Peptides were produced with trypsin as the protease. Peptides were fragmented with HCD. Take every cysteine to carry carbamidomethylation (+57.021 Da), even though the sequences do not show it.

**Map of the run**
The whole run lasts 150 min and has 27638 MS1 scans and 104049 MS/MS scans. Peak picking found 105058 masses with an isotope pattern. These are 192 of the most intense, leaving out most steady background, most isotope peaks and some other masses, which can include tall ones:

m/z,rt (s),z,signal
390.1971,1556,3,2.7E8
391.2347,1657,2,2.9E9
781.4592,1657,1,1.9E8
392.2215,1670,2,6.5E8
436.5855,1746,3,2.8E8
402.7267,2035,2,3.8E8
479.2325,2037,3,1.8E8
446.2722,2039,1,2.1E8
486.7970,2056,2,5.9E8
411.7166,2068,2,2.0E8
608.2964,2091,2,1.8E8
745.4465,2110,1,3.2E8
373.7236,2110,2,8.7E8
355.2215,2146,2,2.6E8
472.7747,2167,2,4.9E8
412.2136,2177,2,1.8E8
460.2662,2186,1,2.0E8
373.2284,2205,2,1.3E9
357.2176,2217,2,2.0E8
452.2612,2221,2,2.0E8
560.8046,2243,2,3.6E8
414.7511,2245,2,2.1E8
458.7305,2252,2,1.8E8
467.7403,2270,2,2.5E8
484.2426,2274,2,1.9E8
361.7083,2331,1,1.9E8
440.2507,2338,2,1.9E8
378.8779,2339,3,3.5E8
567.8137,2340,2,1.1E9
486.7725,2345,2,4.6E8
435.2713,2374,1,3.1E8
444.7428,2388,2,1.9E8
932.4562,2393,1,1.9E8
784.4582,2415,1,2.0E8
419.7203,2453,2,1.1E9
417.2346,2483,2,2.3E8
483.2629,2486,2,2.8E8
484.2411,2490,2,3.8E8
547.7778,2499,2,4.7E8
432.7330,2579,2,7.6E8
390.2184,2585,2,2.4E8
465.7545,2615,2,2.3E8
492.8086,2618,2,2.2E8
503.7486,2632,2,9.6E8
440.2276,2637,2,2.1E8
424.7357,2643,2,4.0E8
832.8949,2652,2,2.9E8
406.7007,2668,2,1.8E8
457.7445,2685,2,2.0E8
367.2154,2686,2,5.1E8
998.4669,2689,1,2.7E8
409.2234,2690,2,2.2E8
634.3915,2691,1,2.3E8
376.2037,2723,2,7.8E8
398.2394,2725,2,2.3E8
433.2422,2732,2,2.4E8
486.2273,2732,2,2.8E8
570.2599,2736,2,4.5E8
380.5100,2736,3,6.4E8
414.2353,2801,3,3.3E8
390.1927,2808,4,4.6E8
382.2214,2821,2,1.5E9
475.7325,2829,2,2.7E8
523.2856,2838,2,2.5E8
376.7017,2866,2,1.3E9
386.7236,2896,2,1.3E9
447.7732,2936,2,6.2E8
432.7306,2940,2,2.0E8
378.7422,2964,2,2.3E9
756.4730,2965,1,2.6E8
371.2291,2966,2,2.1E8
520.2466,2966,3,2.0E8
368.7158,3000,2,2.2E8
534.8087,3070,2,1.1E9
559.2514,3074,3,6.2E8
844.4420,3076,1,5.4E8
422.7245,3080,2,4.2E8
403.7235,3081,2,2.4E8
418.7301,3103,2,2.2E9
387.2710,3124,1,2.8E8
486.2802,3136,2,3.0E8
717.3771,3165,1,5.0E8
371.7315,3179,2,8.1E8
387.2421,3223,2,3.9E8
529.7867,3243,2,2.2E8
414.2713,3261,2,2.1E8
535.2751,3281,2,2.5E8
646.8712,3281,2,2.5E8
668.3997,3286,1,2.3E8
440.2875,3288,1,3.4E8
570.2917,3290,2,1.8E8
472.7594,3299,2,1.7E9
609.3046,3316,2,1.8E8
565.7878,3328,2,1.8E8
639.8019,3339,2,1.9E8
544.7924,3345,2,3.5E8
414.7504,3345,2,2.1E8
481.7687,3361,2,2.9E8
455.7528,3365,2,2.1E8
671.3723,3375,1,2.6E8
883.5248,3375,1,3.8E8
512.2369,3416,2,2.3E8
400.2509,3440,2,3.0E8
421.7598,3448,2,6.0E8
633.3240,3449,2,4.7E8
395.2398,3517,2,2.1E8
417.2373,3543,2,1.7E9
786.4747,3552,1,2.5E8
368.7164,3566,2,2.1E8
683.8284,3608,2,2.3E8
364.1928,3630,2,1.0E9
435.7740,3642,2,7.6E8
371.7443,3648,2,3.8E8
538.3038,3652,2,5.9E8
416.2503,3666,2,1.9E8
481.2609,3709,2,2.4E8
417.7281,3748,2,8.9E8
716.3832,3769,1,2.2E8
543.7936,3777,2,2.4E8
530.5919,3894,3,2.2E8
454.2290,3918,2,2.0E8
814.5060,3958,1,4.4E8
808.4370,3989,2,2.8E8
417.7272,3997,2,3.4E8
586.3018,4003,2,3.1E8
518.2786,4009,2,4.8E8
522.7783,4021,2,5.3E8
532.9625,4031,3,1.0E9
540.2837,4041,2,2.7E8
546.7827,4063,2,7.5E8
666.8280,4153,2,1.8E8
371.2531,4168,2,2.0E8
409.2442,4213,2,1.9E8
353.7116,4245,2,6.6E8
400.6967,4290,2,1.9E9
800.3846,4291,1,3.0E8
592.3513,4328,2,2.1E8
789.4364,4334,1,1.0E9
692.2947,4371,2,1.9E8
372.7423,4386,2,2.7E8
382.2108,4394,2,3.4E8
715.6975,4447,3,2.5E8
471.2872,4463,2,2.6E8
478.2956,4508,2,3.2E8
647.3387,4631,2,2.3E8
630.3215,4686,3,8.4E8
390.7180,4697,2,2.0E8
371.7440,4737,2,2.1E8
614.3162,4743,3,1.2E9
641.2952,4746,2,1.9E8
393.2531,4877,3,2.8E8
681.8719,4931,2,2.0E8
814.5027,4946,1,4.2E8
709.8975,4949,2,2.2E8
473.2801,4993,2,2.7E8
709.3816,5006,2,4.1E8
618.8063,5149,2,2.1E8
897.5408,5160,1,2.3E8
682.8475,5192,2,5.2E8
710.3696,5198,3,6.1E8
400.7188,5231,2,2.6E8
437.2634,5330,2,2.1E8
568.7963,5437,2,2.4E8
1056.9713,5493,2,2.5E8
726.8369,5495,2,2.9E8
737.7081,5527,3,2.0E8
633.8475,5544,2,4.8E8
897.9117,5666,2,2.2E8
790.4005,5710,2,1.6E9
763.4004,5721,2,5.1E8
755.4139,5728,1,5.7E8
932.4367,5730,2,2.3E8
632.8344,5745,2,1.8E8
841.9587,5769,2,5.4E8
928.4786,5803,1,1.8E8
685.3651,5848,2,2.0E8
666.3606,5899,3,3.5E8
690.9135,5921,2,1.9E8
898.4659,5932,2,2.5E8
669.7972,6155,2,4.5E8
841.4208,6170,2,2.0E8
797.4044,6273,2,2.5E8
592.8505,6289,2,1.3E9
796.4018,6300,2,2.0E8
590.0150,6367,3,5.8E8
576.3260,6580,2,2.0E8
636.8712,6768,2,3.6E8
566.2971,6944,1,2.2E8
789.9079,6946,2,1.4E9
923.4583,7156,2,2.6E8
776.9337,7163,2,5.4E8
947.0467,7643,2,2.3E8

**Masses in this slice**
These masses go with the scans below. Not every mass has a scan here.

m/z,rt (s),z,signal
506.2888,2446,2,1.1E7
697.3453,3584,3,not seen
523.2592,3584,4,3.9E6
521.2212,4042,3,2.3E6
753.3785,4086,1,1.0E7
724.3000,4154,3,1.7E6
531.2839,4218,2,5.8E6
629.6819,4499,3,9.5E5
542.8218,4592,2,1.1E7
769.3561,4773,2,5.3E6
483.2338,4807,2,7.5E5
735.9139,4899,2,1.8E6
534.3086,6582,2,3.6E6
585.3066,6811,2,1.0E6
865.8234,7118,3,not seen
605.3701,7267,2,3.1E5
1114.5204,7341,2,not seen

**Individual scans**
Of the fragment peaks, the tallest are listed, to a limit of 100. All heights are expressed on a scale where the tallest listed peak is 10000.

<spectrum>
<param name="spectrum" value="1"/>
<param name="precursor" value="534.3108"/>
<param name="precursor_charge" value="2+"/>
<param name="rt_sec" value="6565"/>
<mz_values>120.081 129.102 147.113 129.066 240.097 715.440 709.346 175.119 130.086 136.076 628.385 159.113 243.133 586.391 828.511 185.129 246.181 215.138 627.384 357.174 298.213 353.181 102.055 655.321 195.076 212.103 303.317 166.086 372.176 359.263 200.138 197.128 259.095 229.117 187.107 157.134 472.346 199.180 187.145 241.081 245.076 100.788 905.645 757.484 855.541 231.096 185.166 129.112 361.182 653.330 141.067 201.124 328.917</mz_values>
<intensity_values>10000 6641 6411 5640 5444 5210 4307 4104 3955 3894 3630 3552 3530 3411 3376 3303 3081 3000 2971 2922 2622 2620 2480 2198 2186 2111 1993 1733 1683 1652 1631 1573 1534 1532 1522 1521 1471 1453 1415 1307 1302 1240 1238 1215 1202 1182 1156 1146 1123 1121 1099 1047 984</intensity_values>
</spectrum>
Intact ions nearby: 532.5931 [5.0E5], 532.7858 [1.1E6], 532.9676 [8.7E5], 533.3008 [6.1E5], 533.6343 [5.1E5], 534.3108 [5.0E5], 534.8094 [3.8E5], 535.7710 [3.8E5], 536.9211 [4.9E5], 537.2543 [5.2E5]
Candidate sequences: {"[Gln->pyro-Glu]-QQLENLLVK": "near certain, 99%"}
Fragment assignments: y1 = 147.113, y2 = 246.181, y3 = 359.263, y4 = 472.346, y5 = 586.391, y6 = 715.440, y7 = 828.511, b2 = 240.097, b3 = 353.181, b6 = 709.346, y1-H2O = 129.102, y1-NH3 = 130.086, a2 = 212.103, int. LEN = 357.174, E immonium = 102.055

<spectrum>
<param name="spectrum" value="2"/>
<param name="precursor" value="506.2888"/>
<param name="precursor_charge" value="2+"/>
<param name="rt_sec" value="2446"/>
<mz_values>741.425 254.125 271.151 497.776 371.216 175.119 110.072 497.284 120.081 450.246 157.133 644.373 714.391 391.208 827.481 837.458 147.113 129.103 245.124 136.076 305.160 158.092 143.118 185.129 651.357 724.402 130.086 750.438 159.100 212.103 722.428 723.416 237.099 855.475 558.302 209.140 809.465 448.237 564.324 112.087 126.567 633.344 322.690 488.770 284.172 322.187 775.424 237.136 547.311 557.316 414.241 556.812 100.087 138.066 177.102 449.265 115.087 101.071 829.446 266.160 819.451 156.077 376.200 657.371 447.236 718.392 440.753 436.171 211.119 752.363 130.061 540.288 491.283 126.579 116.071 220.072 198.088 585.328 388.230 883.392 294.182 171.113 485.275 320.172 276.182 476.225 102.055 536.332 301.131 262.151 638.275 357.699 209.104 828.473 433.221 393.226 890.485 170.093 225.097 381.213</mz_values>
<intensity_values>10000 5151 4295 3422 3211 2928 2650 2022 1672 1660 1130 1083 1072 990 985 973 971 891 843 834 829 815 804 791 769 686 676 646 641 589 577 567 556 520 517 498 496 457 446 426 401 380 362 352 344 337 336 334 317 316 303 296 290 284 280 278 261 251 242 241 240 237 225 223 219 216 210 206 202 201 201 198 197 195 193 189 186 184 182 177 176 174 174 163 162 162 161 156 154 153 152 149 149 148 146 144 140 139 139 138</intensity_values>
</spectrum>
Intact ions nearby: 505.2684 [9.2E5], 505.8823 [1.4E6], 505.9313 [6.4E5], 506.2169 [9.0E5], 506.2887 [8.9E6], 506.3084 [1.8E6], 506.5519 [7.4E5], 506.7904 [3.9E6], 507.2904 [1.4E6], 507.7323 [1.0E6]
Candidate sequences: {"NRPPVSVSR": "near certain, 99%"}
Fragment assignments: y1 = 175.119, y2 = 262.151, y6 = 644.373, y6²⁺ = 322.690, y7 = 741.425, y7²⁺ = 371.216, y8²⁺ = 449.265, b2 = 271.151, b5 = 564.324, b6 = 651.357, b8 = 837.458, y1-NH3 = 158.092, y2-NH3 = 245.124, y7-H2O = 723.416, y7-NH3 = 724.402, y8-NH3²⁺ = 440.753, b2-NH3 = 254.125, b6-H2O = 633.344, b8-H2O = 819.451, a5 = 536.332, a8 = 809.465, precursor-H2O²⁺ = 497.284, precursor-NH3²⁺ = 497.776, int. PPV = 294.182, int. PPVS = 381.213, R-NH3 immonium = 112.087

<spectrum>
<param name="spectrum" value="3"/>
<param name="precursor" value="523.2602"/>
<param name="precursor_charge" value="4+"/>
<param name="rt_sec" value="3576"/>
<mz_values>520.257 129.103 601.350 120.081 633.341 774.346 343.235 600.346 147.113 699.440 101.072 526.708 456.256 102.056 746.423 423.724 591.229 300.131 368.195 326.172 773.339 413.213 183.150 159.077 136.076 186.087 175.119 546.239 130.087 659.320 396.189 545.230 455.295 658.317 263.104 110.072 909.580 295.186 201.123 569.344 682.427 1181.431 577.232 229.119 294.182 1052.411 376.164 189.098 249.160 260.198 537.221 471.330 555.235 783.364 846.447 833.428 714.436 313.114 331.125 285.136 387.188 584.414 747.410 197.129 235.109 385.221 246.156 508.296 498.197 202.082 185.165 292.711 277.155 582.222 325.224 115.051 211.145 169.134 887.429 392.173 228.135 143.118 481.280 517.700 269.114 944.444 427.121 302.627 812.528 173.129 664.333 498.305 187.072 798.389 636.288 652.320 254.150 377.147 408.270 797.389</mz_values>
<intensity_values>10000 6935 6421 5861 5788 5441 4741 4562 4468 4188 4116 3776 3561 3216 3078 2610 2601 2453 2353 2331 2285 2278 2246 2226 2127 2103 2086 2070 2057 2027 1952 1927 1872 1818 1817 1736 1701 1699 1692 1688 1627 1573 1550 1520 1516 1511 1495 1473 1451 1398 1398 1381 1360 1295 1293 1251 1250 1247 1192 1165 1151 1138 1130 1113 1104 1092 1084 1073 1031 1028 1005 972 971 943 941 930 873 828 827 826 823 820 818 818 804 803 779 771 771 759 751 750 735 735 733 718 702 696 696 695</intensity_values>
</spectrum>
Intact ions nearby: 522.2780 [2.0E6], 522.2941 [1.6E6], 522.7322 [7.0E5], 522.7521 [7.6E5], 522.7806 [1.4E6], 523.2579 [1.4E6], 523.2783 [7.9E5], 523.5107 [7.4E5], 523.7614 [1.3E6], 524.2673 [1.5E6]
Candidate sequences: {"FHDHVDEDGEPIDIKPVK": "near certain, 99%"}
Fragment assignments: y1 = 147.113, y3 = 343.235, y4 = 471.330, y5 = 584.414, y5²⁺ = 292.711, y6 = 699.440, y7 = 812.528, y8 = 909.580, y8²⁺ = 455.295, b2 = 285.136, b4 = 537.221, b4²⁺ = 269.114, b5 = 636.288, b6²⁺ = 376.164, b8²⁺ = 498.197, b9 = 1052.411, b9²⁺ = 526.708, b10²⁺ = 591.229, y1-H2O = 129.103, y1-NH3 = 130.087, y3-H2O = 325.224, b9-H2O²⁺ = 517.700, b10-H2O²⁺ = 582.222, int. PID = 326.172, E immonium = 102.056, H immonium = 110.072, F immonium = 120.081

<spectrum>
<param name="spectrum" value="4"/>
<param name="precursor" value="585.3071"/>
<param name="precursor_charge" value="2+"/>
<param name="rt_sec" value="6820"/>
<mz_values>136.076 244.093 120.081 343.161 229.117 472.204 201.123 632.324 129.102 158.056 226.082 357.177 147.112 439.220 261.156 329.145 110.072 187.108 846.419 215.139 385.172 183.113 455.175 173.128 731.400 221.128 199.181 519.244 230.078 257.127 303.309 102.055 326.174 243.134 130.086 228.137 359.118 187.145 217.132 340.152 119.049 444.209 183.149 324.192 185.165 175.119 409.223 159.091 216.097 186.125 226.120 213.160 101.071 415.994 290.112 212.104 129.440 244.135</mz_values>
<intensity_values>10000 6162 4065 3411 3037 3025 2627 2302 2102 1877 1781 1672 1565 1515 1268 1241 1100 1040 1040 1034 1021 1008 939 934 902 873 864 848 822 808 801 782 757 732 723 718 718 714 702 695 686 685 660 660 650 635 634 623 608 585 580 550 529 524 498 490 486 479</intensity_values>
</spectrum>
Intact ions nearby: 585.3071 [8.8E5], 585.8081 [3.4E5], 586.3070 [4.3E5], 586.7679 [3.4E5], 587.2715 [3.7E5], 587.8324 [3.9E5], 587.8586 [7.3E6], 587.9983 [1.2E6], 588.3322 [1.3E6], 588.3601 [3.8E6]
Candidate sequences: {"[Gln->pyro-Glu]-QVLDVLEENK": "near certain, 99%"}
Fragment assignments: y1 = 147.112, y2 = 261.156, y4 = 519.244, y5 = 632.324, y6 = 731.400, y7 = 846.419, b3 = 324.192, b4 = 439.220, y1-H2O = 129.102, y1-NH3 = 130.086, a2 = 183.113, Q immonium = 101.071, E immonium = 102.055

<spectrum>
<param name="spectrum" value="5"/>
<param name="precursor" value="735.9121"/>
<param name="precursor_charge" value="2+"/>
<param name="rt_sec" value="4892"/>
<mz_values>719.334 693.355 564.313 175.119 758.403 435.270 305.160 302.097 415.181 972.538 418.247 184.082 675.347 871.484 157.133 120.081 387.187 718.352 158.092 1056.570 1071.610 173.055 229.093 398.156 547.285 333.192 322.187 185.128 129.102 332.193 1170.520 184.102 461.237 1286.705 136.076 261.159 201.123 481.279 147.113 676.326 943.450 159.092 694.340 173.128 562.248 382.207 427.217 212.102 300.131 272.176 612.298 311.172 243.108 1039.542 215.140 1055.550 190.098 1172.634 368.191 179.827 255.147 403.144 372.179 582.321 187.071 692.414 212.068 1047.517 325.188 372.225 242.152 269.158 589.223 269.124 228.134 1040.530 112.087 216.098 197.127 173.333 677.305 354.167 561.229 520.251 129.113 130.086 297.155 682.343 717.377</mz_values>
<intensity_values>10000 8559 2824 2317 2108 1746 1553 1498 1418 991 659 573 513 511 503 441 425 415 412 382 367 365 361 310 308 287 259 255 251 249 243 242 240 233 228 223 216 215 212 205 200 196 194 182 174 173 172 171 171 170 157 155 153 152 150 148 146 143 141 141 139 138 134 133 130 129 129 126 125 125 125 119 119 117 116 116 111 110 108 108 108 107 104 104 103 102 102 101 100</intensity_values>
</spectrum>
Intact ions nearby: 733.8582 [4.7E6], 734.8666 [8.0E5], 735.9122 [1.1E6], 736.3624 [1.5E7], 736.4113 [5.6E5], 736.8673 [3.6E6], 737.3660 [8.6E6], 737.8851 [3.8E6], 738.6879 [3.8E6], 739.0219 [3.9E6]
Candidate sequences: {"ALGGTVTIPTVEGQK": "very likely, 90%"}
Fragment assignments: y1 = 147.113, y3 = 332.193, y4 = 461.237, y7 = 758.403, y8 = 871.484, y9 = 972.538, y10 = 1071.610, y11 = 1172.634, y13 = 1286.705, b2 = 185.128, b3 = 242.152, y1-H2O = 129.102, y1-NH3 = 130.086, b5-H2O = 382.207, b6-H2O = 481.279, b7-H2O = 582.321, a2 = 157.133

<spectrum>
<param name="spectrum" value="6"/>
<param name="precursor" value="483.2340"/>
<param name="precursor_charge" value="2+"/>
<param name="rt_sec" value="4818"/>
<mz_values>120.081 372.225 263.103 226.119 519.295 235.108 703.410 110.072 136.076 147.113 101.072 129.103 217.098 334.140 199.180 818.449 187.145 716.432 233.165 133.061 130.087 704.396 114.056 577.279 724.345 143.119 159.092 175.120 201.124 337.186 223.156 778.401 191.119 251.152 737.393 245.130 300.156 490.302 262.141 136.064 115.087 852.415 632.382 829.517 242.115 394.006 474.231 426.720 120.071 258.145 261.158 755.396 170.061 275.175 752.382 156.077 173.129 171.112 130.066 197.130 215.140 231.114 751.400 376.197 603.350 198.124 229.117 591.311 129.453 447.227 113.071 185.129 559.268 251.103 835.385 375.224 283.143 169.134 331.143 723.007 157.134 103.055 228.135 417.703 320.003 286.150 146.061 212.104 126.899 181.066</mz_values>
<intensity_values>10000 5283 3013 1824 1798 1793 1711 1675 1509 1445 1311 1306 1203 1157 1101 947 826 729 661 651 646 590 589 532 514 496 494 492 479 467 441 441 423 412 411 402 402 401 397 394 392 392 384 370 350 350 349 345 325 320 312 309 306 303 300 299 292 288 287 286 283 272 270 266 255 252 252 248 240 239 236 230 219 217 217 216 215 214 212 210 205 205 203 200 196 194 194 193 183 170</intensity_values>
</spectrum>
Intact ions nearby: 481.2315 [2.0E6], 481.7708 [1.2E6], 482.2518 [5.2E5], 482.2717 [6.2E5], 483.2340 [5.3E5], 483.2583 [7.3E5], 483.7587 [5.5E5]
Candidate sequences: {"[Acetyl]-AQFSDIDK": "near certain, 99%"}
Fragment assignments: y1 = 147.113, y2 = 262.141, y3 = 375.224, y5 = 577.279, y6 = 724.345, y7 = 852.415, b1 = 114.056, b2 = 242.115, y1-H2O = 129.103, y1-NH3 = 130.087, y5-H2O = 559.268, y7-NH3 = 835.385, y7-H2O²⁺ = 417.703, precursor-H2O²⁺ = 474.231, Q immonium = 101.072, F immonium = 120.081
Likely interfering peptide: FDALFPQK (2+, m/z 483.26): b2 = 263.103, b3 = 334.140, y3 = 372.225, b4 = 447.227, y4 = 519.295, y5 = 632.382, y6 = 703.410

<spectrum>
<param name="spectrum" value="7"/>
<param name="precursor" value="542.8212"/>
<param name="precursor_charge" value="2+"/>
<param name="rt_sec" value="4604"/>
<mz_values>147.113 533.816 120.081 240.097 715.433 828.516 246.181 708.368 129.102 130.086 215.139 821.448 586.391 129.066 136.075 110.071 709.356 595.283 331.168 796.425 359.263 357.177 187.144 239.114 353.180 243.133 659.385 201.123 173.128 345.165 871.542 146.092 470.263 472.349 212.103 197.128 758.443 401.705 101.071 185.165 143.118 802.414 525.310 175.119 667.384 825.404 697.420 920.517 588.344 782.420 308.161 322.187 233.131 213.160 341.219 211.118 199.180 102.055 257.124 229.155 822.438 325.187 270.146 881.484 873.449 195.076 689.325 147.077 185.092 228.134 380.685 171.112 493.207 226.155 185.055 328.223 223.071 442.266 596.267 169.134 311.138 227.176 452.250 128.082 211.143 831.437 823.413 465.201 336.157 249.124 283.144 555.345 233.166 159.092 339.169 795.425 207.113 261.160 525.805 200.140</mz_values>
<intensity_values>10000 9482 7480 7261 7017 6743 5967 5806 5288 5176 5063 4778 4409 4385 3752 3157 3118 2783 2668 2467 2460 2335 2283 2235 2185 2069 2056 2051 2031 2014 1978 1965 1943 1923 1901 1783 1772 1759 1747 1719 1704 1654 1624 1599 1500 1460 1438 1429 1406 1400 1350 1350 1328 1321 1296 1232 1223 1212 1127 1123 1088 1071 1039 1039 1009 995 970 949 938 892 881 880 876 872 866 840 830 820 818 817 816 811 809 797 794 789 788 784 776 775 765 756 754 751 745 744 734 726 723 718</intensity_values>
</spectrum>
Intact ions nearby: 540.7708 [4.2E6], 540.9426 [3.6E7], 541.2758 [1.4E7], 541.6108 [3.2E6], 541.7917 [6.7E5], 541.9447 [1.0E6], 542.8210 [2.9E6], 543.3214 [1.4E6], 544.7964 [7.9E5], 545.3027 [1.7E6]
Against scan 1, the neutral mass is about 17.02 Da heavier. The peaks in common include scan 1's y1, y2, y3, y4, y5, y6 and y7. Moved by the same mass: scan 1's b2 to 257.124.
Candidate sequences: {"QQLENLLVK": "near certain, 99%"}
Fragment assignments: y1 = 147.113, y2 = 246.181, y3 = 359.263, y4 = 472.349, y5 = 586.391, y6 = 715.433, y7 = 828.516, b2 = 257.124, y1-H2O = 129.102, y1-NH3 = 130.086, y2-NH3 = 229.155, y6-H2O = 697.420, b2-H2O = 239.114, b2-NH3 = 240.097, b3-NH3 = 353.180, b5-H2O = 595.283, b5-NH3 = 596.267, b6-H2O = 708.368, b6-NH3 = 709.356, b7-H2O = 821.448, b7-NH3 = 822.438, b8-H2O = 920.517, a1 = 101.071, precursor-H2O²⁺ = 533.816, int. LV-CO = 185.165, int. LL-CO = 199.180, int. NL-CO = 200.140, int. LV = 213.160, int. LE-CO = 215.139, int. LL = 227.176, int. NL = 228.134, int. LE = 243.133, int. NLL = 341.219, int. LEN = 357.177, int. LENL = 470.263, E immonium = 102.055

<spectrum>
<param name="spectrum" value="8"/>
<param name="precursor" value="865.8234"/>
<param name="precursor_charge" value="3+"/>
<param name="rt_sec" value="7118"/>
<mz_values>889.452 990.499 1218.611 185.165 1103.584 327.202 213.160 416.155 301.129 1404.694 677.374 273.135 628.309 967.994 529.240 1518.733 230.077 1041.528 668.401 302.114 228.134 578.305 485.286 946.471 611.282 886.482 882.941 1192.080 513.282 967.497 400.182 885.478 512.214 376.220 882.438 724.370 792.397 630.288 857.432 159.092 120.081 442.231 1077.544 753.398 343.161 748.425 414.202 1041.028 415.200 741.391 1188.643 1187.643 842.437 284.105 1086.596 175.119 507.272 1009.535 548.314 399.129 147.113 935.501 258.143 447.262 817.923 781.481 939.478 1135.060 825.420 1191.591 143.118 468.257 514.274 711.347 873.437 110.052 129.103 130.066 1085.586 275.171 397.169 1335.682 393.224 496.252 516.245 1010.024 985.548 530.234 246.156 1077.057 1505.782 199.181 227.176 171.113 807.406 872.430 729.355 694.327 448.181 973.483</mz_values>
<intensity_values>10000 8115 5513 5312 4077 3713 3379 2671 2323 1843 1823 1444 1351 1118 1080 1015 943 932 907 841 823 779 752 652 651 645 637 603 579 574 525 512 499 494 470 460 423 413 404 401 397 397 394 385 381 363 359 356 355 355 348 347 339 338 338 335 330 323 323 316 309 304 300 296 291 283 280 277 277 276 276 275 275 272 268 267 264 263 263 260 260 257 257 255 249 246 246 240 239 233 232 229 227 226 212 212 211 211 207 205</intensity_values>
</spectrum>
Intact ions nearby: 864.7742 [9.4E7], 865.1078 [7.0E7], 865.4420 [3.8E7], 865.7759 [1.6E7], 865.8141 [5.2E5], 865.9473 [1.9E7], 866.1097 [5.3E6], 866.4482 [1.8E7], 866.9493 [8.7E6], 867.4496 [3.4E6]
Candidate sequences: unassigned

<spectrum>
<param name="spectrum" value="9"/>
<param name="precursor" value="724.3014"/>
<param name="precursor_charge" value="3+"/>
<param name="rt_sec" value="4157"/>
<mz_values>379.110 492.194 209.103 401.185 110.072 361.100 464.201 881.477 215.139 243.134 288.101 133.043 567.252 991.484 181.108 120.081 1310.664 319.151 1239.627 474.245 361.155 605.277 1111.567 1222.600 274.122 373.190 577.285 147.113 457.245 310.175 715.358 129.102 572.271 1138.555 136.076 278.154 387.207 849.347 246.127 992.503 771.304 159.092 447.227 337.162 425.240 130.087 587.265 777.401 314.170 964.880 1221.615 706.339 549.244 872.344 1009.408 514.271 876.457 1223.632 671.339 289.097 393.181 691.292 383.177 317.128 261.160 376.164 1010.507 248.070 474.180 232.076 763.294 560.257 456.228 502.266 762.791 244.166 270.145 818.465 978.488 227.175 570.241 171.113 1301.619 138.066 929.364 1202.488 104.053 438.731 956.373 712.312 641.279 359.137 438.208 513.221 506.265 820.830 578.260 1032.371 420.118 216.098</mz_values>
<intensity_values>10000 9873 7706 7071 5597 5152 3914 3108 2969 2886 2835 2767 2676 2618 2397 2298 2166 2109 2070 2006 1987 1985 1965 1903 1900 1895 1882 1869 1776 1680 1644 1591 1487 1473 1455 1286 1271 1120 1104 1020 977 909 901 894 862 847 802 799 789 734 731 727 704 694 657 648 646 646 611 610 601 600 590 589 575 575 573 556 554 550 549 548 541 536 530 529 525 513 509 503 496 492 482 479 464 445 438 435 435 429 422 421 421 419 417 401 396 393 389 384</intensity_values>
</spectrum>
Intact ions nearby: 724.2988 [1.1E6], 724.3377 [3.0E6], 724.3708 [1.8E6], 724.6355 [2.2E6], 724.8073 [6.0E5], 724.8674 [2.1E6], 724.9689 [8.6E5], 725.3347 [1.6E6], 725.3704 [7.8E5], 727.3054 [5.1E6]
Candidate sequences: {"IEACGVCGSDIHCAAGHWGN": "near certain, 99%"}
Fragment assignments: y3 = 376.164, y4 = 513.221, y5 = 570.241, y6 = 641.279, y7 = 712.312, y8 = 872.344, y9 = 1009.408, y13²⁺ = 691.292, y14²⁺ = 771.304, y15²⁺ = 820.830, y16²⁺ = 849.347, y17²⁺ = 929.364, y18²⁺ = 964.880, b2 = 243.134, b3 = 314.170, y3-NH3 = 359.137, y14-NH3²⁺ = 762.791, y18-NH3²⁺ = 956.373, a2 = 215.139, H immonium = 110.072, C(cam) immonium = 133.043, W immonium = 159.092, y14-NH3²⁺ iso1 = 763.294

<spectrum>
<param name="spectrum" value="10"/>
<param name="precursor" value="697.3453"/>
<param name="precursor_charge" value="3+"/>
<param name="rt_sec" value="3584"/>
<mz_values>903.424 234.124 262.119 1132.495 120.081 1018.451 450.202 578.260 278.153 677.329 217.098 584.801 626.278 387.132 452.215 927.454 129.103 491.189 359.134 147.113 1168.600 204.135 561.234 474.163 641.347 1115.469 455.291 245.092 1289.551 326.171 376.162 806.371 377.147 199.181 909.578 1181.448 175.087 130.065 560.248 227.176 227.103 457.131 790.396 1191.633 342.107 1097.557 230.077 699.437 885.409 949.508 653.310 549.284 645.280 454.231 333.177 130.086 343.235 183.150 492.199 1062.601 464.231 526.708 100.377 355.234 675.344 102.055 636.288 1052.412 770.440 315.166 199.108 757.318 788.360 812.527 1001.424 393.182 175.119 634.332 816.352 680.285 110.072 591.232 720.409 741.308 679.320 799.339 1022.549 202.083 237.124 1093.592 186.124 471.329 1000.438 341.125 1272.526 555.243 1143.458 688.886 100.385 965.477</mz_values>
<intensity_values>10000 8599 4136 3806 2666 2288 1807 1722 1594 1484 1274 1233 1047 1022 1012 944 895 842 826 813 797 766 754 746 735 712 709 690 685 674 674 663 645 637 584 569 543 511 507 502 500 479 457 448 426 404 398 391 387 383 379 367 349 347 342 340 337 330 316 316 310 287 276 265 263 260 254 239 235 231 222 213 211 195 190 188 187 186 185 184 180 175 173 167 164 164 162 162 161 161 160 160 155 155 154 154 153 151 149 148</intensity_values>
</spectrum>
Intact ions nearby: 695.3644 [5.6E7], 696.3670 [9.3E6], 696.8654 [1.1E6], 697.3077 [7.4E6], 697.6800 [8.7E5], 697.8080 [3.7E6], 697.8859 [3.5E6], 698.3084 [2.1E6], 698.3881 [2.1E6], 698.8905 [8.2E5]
Same neutral mass as scan 3, at another charge and at about the same time. The peaks in common include scan 3's b10²⁺, y1, y3, y4, y6, y7, y8 and y8²⁺.
Candidate sequences: {"FHDHVDEDGEPIDIKPVK": "very likely, 90%"}
Fragment assignments: y1 = 147.113, y3 = 343.235, y4 = 471.329, y6 = 699.437, y7 = 812.527, y8 = 909.578, y8²⁺ = 455.291, b5 = 636.288, b6²⁺ = 376.162, b9 = 1052.412, b9²⁺ = 526.708, b10 = 1181.448, b10²⁺ = 591.232, y1-H2O = 129.103, y1-NH3 = 130.086, E immonium = 102.055, H immonium = 110.072, F immonium = 120.081

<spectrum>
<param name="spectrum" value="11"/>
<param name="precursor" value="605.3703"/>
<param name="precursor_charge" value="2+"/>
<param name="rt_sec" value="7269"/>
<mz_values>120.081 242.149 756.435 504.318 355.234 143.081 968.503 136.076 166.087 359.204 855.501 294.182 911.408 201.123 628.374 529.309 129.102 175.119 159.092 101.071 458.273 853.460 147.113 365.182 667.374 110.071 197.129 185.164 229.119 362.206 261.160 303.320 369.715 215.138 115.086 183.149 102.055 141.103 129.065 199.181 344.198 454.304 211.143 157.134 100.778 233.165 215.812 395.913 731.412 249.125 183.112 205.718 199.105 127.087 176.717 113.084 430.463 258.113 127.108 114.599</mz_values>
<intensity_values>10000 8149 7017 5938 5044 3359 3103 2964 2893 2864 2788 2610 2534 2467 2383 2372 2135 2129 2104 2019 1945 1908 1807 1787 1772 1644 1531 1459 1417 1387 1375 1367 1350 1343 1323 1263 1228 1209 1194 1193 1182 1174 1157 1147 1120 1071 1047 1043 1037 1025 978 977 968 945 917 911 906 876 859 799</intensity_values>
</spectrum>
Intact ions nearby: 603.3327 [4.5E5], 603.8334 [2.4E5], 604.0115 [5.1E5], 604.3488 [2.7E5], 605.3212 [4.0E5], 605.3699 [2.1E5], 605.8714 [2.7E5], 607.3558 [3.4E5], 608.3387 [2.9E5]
Candidate sequences: {"[Carbamyl]-VVLVQVAVPSR": "very likely, 90%"}
Fragment assignments: y1 = 175.119, y3 = 359.204, y4 = 458.273, y5 = 529.309, y6 = 628.374, y7 = 756.435, y8 = 855.501, b1 = 143.081, b2 = 242.149, b3 = 355.234, b4 = 454.304, y7-H2O²⁺ = 369.715, a1 = 115.086, Q immonium = 101.071

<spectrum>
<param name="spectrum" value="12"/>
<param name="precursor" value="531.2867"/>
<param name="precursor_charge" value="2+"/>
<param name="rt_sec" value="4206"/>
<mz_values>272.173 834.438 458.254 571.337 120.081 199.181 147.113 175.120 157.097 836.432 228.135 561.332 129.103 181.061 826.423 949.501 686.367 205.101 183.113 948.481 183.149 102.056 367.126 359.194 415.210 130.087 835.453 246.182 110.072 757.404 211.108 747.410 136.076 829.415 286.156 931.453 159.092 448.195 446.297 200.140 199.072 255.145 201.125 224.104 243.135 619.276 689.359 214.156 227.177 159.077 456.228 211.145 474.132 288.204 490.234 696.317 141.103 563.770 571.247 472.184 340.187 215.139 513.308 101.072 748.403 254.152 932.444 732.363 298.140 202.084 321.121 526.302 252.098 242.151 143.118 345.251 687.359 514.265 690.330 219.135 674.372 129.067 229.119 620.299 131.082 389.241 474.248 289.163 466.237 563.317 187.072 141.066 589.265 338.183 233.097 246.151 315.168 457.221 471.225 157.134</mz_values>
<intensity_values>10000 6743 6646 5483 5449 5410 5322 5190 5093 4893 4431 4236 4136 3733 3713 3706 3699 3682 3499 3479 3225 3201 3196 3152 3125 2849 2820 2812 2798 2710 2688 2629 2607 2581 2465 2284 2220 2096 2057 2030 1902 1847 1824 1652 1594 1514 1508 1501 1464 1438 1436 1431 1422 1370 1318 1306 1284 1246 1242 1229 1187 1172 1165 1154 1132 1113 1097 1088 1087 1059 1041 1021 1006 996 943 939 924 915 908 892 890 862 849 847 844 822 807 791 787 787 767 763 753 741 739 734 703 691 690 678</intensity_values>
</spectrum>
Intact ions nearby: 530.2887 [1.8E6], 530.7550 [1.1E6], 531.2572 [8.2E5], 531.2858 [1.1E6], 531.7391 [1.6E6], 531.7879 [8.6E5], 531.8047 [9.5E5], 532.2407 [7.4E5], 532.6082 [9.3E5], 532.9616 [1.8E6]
Candidate sequences: {"LNSWDTVVK": "near certain, 99%"}
Fragment assignments: y1 = 147.113, y2 = 246.182, y3 = 345.251, y4 = 446.297, y5 = 561.332, y6 = 747.410, y7 = 834.438, y8 = 948.481, b2 = 228.135, b3 = 315.168, y1-H2O = 129.103, y1-NH3 = 130.087, y4-NH3²⁺ = 215.139, y8-NH3 = 931.453, b2-NH3 = 211.108, b3-NH3 = 298.140, a2 = 200.140, W immonium = 159.092

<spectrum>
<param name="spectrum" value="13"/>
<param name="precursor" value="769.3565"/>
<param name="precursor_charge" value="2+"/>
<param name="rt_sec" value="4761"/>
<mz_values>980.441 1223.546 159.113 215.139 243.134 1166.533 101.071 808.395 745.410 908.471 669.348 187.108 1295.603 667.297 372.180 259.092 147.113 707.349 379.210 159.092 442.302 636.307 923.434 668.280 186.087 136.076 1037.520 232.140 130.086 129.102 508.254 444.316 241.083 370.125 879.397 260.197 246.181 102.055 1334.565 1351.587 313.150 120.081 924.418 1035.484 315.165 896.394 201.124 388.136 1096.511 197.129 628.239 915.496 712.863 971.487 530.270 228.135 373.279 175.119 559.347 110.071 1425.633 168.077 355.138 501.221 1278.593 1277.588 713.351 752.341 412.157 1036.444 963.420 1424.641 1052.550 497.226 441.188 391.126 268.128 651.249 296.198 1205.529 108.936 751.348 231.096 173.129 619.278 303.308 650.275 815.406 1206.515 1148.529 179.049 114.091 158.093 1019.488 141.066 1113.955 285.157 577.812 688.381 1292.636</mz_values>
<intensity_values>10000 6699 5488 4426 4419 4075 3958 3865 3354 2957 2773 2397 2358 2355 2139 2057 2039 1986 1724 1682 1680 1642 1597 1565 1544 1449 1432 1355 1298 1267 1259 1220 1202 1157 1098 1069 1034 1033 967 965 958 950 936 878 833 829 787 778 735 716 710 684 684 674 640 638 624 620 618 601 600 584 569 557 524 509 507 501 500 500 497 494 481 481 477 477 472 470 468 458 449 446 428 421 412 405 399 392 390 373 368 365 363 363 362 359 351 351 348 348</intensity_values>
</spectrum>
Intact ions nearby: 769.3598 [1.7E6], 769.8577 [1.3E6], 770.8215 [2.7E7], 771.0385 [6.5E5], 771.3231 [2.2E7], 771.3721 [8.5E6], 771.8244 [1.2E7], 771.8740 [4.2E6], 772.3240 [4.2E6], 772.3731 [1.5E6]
Candidate sequences: {"SVQGWGDTAQEFGR": "near certain, 99%"}
Fragment assignments: y1 = 175.119, y2 = 232.140, y3 = 379.210, y4 = 508.254, y5 = 636.307, y6 = 707.349, y7 = 808.395, y8 = 923.434, y9 = 980.441, y10 = 1166.533, y11 = 1223.546, y12 = 1351.587, b2 = 187.108, b3 = 315.165, y1-NH3 = 158.093, y5-NH3 = 619.278, y9-NH3 = 963.420, y10-H2O = 1148.529, y11-H2O = 1205.529, y11-NH3 = 1206.515, y12-NH3 = 1334.565, y12-H2O²⁺ = 667.297, a2 = 159.113, int. QG = 186.087, int. VQ = 228.135, int. VQG = 285.157, Q immonium = 101.071, E immonium = 102.055, F immonium = 120.081, W immonium = 159.092

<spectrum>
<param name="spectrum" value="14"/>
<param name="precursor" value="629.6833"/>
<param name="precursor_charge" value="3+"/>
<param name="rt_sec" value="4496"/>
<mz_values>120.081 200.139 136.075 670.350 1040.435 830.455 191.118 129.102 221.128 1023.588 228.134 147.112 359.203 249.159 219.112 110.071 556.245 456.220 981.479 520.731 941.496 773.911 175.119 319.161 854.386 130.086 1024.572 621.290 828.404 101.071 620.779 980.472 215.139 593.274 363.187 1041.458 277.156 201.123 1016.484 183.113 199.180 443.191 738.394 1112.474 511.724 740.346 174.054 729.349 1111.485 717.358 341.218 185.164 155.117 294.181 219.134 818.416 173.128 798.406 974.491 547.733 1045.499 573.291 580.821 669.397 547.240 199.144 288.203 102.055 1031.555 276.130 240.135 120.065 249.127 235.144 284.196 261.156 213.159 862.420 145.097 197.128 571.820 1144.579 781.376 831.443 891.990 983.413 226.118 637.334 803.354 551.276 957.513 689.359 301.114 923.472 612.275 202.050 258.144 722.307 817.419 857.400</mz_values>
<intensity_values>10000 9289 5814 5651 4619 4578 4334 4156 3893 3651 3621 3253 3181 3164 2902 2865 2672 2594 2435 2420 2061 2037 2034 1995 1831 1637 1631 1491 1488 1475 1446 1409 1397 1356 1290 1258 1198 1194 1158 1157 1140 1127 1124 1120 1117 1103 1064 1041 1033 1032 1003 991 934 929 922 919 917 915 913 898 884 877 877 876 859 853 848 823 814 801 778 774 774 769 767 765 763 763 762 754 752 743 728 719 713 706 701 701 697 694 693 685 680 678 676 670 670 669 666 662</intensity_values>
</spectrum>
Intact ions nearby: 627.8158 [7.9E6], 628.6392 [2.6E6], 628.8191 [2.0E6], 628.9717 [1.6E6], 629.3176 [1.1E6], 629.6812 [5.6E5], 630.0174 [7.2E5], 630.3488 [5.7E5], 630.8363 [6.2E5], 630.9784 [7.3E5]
Candidate sequences: {"NILAVSEHPTVIHLSEK": "very likely, 90%"}
Fragment assignments: y1 = 147.112, y3 = 363.187, y9 = 1023.588, y10²⁺ = 580.821, y13²⁺ = 738.394, y14²⁺ = 773.911, y15²⁺ = 830.455, b2 = 228.134, b3 = 341.218, y1-H2O = 129.102, y1-NH3 = 130.086, y2-H2O = 258.144, y10-H2O²⁺ = 571.820, a2 = 200.139, int. LAV = 284.196, E immonium = 102.055, H immonium = 110.071

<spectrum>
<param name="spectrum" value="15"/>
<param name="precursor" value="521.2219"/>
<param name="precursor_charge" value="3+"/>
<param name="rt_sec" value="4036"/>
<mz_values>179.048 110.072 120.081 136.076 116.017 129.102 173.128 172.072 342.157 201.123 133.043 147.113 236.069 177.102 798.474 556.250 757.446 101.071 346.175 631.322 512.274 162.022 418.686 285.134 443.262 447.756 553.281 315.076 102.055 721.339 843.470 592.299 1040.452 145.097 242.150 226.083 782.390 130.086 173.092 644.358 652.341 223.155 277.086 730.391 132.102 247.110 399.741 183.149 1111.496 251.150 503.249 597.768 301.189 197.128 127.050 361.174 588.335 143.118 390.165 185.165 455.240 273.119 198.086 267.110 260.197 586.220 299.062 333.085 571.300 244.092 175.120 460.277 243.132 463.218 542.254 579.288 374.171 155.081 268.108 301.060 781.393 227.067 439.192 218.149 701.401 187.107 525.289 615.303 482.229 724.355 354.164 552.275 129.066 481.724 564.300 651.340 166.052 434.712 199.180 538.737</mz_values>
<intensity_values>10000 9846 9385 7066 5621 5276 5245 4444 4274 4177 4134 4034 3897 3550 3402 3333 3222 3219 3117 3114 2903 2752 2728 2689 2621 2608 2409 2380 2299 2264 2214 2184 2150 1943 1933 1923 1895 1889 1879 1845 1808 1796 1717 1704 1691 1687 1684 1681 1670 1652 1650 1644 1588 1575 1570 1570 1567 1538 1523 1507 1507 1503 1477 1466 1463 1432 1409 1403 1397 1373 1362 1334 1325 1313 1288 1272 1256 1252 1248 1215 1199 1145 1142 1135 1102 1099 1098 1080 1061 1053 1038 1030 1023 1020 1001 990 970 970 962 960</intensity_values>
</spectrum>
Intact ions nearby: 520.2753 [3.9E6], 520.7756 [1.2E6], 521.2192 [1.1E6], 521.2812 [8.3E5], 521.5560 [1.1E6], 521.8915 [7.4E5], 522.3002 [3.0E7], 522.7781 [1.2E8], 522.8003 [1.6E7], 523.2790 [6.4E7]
Candidate sequences: {"GFHIHEFGDATNGC": "near certain, 99%"}
Fragment assignments: y1 = 179.048, y2 = 236.069, b3 = 342.157, b4 = 455.240, b5 = 592.299, b6 = 721.339, b6²⁺ = 361.174, b7²⁺ = 434.712, b8²⁺ = 463.218, b9 = 1040.452, b10 = 1111.496, b10²⁺ = 556.250, y3-NH3 = 333.085, b11-H2O²⁺ = 597.768, a2 = 177.102, a5 = 564.300, int. GDA = 244.092, int. TNG = 273.119, E immonium = 102.055, H immonium = 110.072, F immonium = 120.081, C(cam) immonium = 133.043

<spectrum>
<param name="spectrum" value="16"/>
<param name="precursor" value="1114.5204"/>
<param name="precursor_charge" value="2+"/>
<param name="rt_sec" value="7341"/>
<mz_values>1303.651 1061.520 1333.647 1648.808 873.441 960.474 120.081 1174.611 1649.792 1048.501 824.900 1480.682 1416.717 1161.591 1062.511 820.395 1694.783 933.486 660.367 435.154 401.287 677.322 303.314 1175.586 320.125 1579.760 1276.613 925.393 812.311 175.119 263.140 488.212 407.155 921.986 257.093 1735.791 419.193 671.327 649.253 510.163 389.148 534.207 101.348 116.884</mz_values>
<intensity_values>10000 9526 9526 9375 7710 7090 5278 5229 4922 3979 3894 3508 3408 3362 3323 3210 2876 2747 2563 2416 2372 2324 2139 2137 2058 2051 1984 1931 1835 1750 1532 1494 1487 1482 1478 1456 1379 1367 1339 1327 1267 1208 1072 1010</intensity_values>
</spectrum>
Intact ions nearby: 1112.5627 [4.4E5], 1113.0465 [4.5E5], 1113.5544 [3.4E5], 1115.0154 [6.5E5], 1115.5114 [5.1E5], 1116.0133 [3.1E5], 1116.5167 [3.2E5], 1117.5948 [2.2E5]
Candidate sequences: {"DDFGVDYIELTSPVASEQSR": "near certain, 99%"}
Fragment assignments: y1 = 175.119, y6 = 677.322, y8 = 873.441, y9 = 960.474, y10 = 1061.520, y11 = 1174.611, y12 = 1303.651, y13 = 1416.717, b4 = 435.154, b6 = 649.253, b7 = 812.311, b8 = 925.393, y19-NH3²⁺ = 1048.501, a4 = 407.155, int. DFG = 320.125, int. DFGV = 419.193, F immonium = 120.081

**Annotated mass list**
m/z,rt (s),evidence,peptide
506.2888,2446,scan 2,NRPPVSVSR
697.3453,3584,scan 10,FHDHVDEDGEPIDIKPVK
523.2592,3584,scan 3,FHDHVDEDGEPIDIKPVK
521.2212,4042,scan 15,GFHIHEFGDATNGC
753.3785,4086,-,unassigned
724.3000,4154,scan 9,IEACGVCGSDIHCAAGHWGN
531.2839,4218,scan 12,LNSWDTVVK
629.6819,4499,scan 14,NILAVSEHPTVIHLSEK
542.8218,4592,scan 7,QQLENLLVK
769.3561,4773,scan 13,SVQGWGDTAQEFGR
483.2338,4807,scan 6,[Acetyl]-AQFSDIDK
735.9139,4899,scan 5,ALGGTVTIPTVEGQK
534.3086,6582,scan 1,[Gln->pyro-Glu]-QQLENLLVK
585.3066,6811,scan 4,[Gln->pyro-Glu]-QVLDVLEENK
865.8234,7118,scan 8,unassigned
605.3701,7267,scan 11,[Carbamyl]-VVLVQVAVPSR
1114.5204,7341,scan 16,DDFGVDYIELTSPVASEQSR